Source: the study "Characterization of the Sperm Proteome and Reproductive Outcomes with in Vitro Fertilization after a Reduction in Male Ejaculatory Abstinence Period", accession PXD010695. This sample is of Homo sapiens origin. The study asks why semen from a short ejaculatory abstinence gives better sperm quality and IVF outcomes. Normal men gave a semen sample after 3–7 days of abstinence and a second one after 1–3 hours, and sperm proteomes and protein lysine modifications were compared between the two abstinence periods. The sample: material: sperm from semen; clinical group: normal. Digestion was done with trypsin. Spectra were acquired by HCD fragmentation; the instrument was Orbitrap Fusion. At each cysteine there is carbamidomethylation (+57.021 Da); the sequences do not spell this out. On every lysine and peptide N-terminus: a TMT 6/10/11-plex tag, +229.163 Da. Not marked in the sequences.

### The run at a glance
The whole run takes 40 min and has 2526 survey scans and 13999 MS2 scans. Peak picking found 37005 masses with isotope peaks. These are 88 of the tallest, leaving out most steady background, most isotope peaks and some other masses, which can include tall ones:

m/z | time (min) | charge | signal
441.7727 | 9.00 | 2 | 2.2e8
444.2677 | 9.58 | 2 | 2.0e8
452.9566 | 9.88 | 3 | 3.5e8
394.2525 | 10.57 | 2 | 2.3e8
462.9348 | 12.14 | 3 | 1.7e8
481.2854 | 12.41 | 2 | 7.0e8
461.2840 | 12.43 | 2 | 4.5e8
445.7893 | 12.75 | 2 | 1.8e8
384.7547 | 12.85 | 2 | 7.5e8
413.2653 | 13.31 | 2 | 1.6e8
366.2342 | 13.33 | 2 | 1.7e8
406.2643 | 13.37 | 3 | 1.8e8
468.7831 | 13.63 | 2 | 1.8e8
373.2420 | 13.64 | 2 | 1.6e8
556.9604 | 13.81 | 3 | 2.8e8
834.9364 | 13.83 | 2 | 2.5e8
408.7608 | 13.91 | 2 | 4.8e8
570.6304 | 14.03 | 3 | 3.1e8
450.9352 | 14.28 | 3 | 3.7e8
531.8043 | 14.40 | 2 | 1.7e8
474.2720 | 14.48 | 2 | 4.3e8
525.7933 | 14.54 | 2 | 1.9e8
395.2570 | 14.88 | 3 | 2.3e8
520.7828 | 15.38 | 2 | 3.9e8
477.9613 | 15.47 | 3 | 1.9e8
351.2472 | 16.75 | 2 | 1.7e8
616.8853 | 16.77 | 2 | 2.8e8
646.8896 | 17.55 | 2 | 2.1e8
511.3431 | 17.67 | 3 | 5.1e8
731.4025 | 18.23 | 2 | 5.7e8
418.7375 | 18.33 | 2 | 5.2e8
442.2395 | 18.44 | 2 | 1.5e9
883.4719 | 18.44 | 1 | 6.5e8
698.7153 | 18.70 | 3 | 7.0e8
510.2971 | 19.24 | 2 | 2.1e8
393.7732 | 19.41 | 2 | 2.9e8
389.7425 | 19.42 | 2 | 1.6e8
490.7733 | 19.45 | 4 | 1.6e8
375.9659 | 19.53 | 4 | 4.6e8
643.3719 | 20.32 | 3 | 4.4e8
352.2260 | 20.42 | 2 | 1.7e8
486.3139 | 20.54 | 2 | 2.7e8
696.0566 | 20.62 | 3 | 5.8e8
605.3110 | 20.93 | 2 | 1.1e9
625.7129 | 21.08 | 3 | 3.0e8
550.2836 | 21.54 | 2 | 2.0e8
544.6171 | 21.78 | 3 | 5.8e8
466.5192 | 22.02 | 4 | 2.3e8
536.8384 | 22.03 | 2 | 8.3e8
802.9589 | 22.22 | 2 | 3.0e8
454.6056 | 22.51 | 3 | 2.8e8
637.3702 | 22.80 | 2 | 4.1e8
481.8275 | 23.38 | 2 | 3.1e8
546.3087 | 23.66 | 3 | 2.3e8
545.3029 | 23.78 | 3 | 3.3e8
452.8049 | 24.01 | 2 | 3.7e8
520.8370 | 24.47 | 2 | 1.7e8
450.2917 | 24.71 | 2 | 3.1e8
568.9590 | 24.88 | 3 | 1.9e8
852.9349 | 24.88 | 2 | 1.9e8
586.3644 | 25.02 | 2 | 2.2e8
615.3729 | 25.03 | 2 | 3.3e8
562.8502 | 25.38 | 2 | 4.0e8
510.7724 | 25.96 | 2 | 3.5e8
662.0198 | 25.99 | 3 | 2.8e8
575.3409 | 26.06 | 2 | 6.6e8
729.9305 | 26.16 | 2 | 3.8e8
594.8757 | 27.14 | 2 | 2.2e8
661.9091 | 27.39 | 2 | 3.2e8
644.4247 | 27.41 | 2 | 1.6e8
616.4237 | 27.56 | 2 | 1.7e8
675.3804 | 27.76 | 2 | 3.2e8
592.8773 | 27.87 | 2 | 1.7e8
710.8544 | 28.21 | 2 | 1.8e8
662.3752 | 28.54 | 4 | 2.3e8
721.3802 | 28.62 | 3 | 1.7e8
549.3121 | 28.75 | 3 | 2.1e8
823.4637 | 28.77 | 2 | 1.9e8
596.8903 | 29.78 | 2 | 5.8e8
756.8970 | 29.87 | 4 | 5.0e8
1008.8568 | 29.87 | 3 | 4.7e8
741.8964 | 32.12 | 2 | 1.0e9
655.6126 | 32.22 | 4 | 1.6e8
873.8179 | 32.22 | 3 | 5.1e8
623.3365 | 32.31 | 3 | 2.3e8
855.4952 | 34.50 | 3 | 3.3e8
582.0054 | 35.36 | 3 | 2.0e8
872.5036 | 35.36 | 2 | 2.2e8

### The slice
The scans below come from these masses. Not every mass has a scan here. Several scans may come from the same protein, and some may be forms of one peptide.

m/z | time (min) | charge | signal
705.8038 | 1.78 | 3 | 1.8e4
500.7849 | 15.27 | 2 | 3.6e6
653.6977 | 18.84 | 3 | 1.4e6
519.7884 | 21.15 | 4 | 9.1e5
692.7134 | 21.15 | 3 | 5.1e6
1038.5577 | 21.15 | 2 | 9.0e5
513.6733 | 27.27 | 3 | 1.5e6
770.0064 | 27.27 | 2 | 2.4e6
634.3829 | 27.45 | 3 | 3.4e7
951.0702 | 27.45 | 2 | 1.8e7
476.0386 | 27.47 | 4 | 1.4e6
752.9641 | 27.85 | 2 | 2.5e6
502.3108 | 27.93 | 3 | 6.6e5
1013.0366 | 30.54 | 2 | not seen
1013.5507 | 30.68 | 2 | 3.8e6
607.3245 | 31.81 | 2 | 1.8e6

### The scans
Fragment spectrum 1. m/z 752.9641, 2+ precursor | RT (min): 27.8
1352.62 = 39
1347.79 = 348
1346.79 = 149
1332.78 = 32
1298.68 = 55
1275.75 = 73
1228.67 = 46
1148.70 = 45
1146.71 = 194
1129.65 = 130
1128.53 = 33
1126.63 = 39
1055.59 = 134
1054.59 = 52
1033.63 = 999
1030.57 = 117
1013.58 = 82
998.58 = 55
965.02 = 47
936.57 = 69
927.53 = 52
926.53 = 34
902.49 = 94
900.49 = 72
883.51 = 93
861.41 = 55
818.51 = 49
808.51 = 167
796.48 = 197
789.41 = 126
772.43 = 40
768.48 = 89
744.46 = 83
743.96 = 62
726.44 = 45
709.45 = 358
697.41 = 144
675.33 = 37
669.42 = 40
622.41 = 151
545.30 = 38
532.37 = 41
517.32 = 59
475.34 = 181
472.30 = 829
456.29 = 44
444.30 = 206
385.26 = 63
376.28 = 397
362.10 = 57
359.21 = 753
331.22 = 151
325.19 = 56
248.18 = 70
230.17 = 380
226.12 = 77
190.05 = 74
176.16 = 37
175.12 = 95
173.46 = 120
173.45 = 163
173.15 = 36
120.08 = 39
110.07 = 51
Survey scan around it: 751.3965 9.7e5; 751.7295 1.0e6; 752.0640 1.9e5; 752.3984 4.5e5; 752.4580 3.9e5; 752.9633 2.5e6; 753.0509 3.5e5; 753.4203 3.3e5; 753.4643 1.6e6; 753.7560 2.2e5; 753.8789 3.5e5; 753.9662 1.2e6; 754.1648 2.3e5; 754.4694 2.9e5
Best hit: ELPQVSFVK [99%]
Protein: Glutaredoxin-3 (GLRX3, O76003)
Labelled peaks: y7 = 1033.63, b2 = 472.30, b1 = 359.21, y1 = 376.28, intact tag = 230.17, y4 = 709.45, a2 = 444.30, b5 = 796.48, y8 = 1146.71, y2 = 475.34, y5 = 808.51, a1 = 331.22, y3 = 622.41, b4 = 697.41, b8 = 1129.65, b7 = 1030.57, b6 = 883.51, a5 = 768.48, PQ internal = 226.12, y6 = 936.57, y7++ = 517.32, PQV internal = 325.19, a4 = 669.42, F immonium = 120.08

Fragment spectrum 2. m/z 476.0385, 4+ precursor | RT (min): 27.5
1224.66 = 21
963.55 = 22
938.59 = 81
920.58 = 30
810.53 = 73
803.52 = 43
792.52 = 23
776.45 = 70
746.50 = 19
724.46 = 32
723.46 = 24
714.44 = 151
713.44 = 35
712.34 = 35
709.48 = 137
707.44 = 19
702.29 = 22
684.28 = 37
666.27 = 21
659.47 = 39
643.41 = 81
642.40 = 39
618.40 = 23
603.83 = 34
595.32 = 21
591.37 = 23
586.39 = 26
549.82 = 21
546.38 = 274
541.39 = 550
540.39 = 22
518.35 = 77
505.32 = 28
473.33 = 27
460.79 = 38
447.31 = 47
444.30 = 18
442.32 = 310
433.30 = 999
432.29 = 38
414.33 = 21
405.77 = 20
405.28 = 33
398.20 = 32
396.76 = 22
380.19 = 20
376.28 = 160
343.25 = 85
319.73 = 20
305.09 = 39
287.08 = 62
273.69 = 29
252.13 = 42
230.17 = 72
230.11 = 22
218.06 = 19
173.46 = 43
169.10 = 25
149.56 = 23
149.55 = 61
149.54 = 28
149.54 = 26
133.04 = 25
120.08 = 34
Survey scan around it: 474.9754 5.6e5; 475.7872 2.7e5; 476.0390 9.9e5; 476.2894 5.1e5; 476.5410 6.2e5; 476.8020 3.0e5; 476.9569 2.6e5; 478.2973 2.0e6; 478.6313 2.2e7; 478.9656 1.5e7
Best hit: LVVPATQCGSLIGK [99%]
Protein: Poly(rC)-binding protein 1 (PCBP1, Q15365)
Labelled peaks: y2 = 433.30, b3 = 541.39, b2 = 442.32, y3 = 546.38, y1 = 376.28, b5 = 709.48, b1 = 343.25, b7 = 938.59, b6 = 810.53, intact tag = 230.17, CGS-H2O internal = 287.08, y6 = 803.52, y4 = 659.47, CGS internal = 305.09, PATQ internal = 398.20, b7-H2O = 920.58, y3++ = 273.69, PA internal = 169.10, C(cam) immonium = 133.04, b6-H2O = 792.52, TQ internal = 230.11, y7 = 963.55, a2 = 414.33, b10-H2O = 1224.66, y5 = 746.50, CG internal = 218.06

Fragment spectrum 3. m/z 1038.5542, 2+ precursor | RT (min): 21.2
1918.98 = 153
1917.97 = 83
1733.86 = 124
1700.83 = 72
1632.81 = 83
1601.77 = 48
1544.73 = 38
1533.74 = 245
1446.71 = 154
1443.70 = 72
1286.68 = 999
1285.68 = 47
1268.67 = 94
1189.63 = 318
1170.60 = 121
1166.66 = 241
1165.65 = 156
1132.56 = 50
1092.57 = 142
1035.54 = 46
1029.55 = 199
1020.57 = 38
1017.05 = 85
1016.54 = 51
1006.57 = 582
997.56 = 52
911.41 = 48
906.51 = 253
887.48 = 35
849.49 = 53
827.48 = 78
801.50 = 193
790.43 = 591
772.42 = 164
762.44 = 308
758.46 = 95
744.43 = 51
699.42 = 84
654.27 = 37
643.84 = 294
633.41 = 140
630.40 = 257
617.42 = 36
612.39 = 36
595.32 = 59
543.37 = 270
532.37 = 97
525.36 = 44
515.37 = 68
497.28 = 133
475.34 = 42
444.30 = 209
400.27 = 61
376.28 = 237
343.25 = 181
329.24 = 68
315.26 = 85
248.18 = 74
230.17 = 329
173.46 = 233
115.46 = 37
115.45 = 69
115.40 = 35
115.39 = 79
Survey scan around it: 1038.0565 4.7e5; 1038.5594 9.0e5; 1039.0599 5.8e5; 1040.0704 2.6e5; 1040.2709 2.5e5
Best hit: LTVSCPPGEGSETGVK [99%]
Protein: Hydrocephalus-inducing protein homolog (HYDIN, Q4G0P3)
Labelled peaks: y11 = 1286.68, b5 = 790.43, intact tag = 230.17, y10 = 1189.63, a5 = 762.44, y11++ = 643.84, b3 = 543.37, b4 = 630.40, y7 = 906.51, y13 = 1533.74, y1 = 376.28, b2 = 444.30, p-H2O++ = 1029.55, b1 = 343.25, b5-H2O = 772.42, y12 = 1446.71, y9 = 1092.57, y4 = 633.41, y15 = 1733.86, b9 = 1170.60, y3 = 532.37, y11-H2O = 1268.67, a1 = 315.26, y14 = 1632.81, b15 = 1700.83, b12 = 1443.70, a3 = 515.37, y10++ = 595.32, y6 = 849.49, b14 = 1601.77, y8 = 1035.54, b3-H2O = 525.36, y2 = 475.34, b4-H2O = 612.39, b6 = 887.48

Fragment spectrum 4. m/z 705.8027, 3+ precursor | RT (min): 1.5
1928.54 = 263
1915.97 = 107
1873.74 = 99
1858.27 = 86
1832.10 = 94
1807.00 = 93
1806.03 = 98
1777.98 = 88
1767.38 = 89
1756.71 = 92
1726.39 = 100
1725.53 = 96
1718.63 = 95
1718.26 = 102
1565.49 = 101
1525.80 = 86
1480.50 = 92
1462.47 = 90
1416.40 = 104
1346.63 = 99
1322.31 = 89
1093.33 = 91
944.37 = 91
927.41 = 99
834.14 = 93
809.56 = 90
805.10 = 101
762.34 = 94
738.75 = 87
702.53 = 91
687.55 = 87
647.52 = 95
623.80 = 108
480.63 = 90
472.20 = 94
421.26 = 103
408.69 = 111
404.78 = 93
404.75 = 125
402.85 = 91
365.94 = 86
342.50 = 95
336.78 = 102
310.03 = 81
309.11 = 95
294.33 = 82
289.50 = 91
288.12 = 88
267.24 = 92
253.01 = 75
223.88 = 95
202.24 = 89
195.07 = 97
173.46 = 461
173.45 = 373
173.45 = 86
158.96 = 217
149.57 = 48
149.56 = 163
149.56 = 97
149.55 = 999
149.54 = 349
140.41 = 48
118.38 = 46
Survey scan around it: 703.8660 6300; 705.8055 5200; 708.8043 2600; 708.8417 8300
Best hit: no reliable match

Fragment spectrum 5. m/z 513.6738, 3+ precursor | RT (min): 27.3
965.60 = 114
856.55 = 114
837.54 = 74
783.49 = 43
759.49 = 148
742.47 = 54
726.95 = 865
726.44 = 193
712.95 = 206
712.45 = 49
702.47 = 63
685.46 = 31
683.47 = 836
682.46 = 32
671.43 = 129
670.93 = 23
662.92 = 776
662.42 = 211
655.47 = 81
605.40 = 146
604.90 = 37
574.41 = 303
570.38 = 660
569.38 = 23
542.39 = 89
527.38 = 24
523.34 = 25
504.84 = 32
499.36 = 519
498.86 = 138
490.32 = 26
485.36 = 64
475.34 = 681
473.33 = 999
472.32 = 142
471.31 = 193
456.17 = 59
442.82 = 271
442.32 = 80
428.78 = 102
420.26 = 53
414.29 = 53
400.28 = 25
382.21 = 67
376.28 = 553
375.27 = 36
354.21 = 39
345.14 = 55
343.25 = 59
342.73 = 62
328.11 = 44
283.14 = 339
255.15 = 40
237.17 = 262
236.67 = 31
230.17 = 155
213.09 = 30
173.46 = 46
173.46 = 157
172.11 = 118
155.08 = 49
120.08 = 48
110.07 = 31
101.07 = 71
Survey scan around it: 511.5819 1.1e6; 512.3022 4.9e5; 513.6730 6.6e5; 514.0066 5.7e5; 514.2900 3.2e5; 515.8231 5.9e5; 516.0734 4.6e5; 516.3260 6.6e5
Best hit: LGAVLPGQVVK [99%]
Protein: Hydrocephalus-inducing protein homolog (HYDIN, Q4G0P3)
Labelled peaks: b5 = 683.47, y2 = 475.34, b4 = 570.38, y1 = 376.28, PGQ internal = 283.14, y3 = 574.41, b3 = 471.31, intact tag = 230.17, y5 = 759.49, b8 = 965.60, y6 = 856.55, y6++ = 428.78, a4 = 542.39, a5 = 655.47, b7 = 837.54, Q immonium = 101.07, PGQV internal = 382.21, y4 = 702.47, b1 = 343.25, y5-NH3 = 742.47, y6-NH3++ = 420.26, b2 = 400.28

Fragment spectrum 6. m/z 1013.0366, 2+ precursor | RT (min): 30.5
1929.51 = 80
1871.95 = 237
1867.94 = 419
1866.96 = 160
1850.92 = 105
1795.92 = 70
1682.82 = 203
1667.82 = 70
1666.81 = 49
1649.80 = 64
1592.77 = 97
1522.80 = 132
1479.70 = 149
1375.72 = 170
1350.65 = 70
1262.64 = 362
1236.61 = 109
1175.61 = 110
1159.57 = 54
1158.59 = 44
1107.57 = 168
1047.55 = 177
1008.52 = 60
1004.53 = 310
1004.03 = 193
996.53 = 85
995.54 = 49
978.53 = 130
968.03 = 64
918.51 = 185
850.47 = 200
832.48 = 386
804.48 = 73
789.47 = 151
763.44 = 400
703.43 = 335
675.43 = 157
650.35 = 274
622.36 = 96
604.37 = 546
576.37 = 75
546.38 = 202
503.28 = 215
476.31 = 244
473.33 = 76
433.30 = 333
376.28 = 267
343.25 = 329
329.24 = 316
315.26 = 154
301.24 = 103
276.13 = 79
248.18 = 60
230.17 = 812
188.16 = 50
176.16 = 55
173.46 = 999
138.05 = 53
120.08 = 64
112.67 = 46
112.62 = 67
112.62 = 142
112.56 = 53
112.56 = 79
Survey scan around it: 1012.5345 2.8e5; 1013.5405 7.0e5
Best hit: ICFLSQEENELGK [99%]
Protein: Islet cell autoantigen 1 (ICA1, Q05084)
Labelled peaks: intact tag = 230.17, b4 = 763.44, y9 = 1262.64, y2 = 433.30, b1 = 343.25, p-NH3++ = 1004.53, b3 = 650.35, y1 = 376.28, b2 = 503.28, y12 = 1682.82, y3 = 546.38, b5 = 850.47, p-H2O++ = 1004.03, y6 = 918.51, y7 = 1047.55, y10 = 1375.72, b7 = 1107.57, a1 = 315.26, y5 = 789.47, b10 = 1479.70, y11 = 1522.80, b6 = 978.53, y8 = 1175.61, b8 = 1236.61, b11 = 1592.77, a3 = 622.36, b9 = 1350.65, F immonium = 120.08, b12 = 1649.80, y8-NH3 = 1158.59

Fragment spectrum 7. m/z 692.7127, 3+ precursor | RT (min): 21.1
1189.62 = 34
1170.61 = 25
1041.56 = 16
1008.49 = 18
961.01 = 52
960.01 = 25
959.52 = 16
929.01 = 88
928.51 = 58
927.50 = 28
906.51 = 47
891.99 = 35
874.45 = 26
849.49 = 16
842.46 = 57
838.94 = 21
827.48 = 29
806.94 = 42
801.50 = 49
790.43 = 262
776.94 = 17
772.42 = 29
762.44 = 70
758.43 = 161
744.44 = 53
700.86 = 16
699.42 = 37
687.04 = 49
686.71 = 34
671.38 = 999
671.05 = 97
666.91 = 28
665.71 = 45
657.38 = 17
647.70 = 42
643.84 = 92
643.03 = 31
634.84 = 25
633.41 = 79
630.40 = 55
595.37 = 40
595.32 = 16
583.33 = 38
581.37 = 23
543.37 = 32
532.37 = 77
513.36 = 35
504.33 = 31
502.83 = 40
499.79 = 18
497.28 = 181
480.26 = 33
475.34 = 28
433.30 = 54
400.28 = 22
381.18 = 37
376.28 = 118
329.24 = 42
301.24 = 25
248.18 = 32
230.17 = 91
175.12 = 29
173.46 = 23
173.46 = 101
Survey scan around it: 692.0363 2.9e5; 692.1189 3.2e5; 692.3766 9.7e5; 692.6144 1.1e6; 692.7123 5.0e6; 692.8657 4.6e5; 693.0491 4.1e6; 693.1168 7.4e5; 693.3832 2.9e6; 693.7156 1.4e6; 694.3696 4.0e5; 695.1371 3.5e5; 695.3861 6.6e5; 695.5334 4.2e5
Same neutral mass as scan 3, at another charge and at about the same time. The peaks in common include that scan's y2, y3, y4, y6, y7, y10, y10++ and y11++.
Best hit: LTVSCPPGEGSETGVK [90%]
Protein: Hydrocephalus-inducing protein homolog (HYDIN, Q4G0P3)
Labelled peaks: b5 = 790.43, y1 = 376.28, y11++ = 643.84, intact tag = 230.17, y4 = 633.41, y3 = 532.37, a5 = 762.44, b4 = 630.40, y7 = 906.51, PPGE internal = 381.18, y10 = 1189.62, b3 = 543.37, b5-H2O = 772.42, y2 = 475.34, b9 = 1170.61, y11-H2O++ = 634.84, y6 = 849.49, y10++ = 595.32, b8 = 1041.56

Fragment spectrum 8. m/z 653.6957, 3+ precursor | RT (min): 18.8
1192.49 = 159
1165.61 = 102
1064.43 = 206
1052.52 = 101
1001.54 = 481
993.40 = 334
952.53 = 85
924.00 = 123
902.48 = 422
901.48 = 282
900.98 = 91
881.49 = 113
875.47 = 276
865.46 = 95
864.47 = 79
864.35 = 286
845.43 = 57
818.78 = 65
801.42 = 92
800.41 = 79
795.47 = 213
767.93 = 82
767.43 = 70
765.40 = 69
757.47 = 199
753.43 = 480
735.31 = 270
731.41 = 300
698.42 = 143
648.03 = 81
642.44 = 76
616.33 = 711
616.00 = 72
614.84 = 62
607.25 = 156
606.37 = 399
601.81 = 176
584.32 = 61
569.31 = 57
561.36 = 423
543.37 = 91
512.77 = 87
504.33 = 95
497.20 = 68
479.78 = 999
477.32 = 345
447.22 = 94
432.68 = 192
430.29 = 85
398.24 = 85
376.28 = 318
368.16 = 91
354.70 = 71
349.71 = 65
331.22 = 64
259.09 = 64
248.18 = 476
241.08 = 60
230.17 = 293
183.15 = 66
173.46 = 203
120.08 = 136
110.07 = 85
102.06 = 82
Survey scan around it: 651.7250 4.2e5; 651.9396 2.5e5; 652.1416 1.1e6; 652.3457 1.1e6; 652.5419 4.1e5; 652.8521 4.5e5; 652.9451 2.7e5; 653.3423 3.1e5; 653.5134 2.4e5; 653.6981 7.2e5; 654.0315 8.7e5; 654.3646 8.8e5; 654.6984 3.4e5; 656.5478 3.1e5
Best hit: TVLVDEDARPEEK [99%]
Protein: Hydrocephalus-inducing protein homolog (HYDIN, Q4G0P3)
Labelled peaks: y6++ = 479.78, b7 = 1001.54, y1 = 376.28, y4 = 731.41, intact tag = 230.17, b5 = 757.47, y8++ = 601.81, b3 = 543.37, b2 = 430.29, E immonium = 102.06, p-NH3+++ = 648.03, b4 = 642.44, y11++ = 765.40, b1 = 331.22, b9++ = 614.84
Likely also present: LPSEFSQFPHGQK, 3+, precursor 654.03. Ions: y2 = 504.33, y3 = 561.36, y4 = 698.42, y5 = 795.47, b8 = 1165.61

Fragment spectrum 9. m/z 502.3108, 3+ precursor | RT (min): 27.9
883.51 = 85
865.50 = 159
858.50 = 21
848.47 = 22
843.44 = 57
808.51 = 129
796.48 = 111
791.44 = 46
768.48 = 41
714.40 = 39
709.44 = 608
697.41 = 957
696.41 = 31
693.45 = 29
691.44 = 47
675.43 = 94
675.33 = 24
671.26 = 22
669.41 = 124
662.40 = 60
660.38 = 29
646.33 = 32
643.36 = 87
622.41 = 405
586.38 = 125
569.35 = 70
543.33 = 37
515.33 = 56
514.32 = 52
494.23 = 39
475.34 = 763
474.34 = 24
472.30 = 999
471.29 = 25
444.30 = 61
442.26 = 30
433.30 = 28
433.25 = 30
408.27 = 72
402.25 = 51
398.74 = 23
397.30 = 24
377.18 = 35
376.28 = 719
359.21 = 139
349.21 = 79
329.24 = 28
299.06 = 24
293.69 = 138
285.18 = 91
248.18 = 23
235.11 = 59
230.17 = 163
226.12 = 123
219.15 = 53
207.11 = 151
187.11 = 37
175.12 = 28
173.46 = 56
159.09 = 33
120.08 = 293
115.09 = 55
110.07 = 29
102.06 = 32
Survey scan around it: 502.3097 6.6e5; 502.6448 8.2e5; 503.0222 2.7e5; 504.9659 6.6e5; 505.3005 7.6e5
The same neutral mass as scan 1, at another charge and at about the same time. Shared peaks include that scan's b4, b5, b6, y1, y2, y3, y4 and y5.
Best hit: ELPQVSFVK [99%]
Protein: Glutaredoxin-3 (GLRX3, O76003)
Labelled peaks: b2 = 472.30, b4 = 697.41, y2 = 475.34, y1 = 376.28, y4 = 709.44, y3 = 622.41, F immonium = 120.08, intact tag = 230.17, b6-H2O = 865.50, SF-CO internal = 207.11, b1 = 359.21, y5 = 808.51, a4 = 669.41, PQ internal = 226.12, b5 = 796.48, b6 = 883.51, b3 = 569.35, a2 = 444.30, SF internal = 235.11, y4-H2O = 691.44, a5 = 768.48, VS internal = 187.11, E immonium = 102.06

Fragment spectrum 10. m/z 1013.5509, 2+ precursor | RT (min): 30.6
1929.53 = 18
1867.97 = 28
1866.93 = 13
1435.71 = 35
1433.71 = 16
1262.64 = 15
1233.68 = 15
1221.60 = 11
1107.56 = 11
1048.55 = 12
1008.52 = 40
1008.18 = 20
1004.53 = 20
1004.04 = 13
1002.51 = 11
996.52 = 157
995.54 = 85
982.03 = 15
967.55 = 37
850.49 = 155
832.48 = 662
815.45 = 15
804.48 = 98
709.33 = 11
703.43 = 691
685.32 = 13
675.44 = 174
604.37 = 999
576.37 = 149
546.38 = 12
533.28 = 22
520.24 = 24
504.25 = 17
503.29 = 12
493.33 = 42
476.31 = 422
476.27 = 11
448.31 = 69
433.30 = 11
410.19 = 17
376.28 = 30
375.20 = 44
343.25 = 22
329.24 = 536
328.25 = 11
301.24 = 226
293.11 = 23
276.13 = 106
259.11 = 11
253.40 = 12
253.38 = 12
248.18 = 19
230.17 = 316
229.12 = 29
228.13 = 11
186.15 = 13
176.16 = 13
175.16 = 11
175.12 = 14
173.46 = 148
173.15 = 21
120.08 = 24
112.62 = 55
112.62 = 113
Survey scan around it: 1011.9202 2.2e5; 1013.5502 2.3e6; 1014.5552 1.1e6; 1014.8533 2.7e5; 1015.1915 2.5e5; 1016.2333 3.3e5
Best hit: ICFLSQEENELGK at M+1 [45%]
Protein: Islet cell autoantigen 1 (ICA1, Q05084), if the peptide is right
Labelled peaks: intact tag = 230.17, b5 = 850.49, y1 = 376.28, F immonium = 120.08, b1 = 343.25, p-NH3++ = 1004.53, y9 = 1262.64, p-H2O++ = 1004.04, b2 = 503.29, y3 = 546.38, y2 = 433.30, b7 = 1107.56

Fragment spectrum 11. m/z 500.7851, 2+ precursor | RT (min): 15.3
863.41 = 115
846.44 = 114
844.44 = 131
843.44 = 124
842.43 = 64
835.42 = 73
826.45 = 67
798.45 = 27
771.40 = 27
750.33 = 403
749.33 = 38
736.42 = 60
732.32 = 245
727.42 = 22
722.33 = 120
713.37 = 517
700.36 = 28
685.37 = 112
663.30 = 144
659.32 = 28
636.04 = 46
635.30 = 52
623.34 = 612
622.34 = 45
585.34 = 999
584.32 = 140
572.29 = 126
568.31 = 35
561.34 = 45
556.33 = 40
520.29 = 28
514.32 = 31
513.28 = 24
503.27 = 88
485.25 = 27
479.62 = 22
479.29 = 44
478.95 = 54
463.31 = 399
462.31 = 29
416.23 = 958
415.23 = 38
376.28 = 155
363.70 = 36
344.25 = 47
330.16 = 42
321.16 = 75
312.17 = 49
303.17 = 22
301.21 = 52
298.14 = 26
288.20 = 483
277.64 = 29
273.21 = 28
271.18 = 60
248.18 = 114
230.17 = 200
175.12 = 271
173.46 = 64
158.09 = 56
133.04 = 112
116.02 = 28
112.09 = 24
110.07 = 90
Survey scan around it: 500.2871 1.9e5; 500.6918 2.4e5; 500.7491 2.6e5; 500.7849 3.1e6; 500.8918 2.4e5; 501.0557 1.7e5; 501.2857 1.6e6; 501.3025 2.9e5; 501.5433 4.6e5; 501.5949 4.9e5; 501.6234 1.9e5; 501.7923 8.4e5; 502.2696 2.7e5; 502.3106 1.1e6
Best hit: ADPAELR [95%]
Protein: Electrogenic aspartate/glutamate antiporter SLC25A13, mitochondrial (SLC25A13, Q9UJS0)
Labelled peaks: y5 = 585.34, b2 = 416.23, b5 = 713.37, y2 = 288.20, y1 = 175.12, intact tag = 230.17, b4 = 584.32, a5 = 685.37, b6 = 826.45, y2-NH3 = 271.18, y1-NH3 = 158.09, b1 = 301.21, a4 = 556.33, y5-NH3 = 568.31, y6 = 700.36, a1 = 273.21, a6 = 798.45, PAE internal = 298.14, b3 = 513.28, R-NH3 immonium = 112.09

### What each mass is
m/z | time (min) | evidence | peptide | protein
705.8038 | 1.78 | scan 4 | not assigned | -
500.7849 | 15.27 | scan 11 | ADPAELR | SLC25A13
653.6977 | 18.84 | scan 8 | TVLVDEDARPEEK | HYDIN
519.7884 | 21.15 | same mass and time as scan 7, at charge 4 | LTVSCPPGEGSETGVK | HYDIN
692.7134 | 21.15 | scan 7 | LTVSCPPGEGSETGVK | HYDIN
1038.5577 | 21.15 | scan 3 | LTVSCPPGEGSETGVK | HYDIN
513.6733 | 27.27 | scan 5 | LGAVLPGQVVK | HYDIN
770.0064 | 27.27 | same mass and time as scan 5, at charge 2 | LGAVLPGQVVK | HYDIN
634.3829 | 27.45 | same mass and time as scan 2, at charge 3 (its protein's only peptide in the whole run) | LVVPATQCGSLIGK | PCBP1 (rests on one peptide)
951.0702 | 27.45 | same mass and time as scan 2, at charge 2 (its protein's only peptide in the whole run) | LVVPATQCGSLIGK | PCBP1 (rests on one peptide)
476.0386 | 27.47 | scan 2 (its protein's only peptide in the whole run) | LVVPATQCGSLIGK | PCBP1 (rests on one peptide)
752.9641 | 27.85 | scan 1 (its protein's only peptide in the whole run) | ELPQVSFVK | GLRX3 (rests on one peptide)
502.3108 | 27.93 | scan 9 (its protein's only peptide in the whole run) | ELPQVSFVK | GLRX3 (rests on one peptide)
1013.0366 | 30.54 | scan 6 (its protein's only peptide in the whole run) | ICFLSQEENELGK | ICA1 (rests on one peptide)
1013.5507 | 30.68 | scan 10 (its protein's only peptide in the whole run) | ICFLSQEENELGK at M+1 (only a guess) | ICA1, if the peptide is right (rests on one peptide)
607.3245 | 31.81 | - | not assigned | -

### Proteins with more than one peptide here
- Scans 3, 5, 7 and 8: 3 peptides of Hydrocephalus-inducing protein homolog (HYDIN, Q4G0P3). These scans cover residues 1263-1275, 4427-4437 and 5096-5111 of its 5121 residues.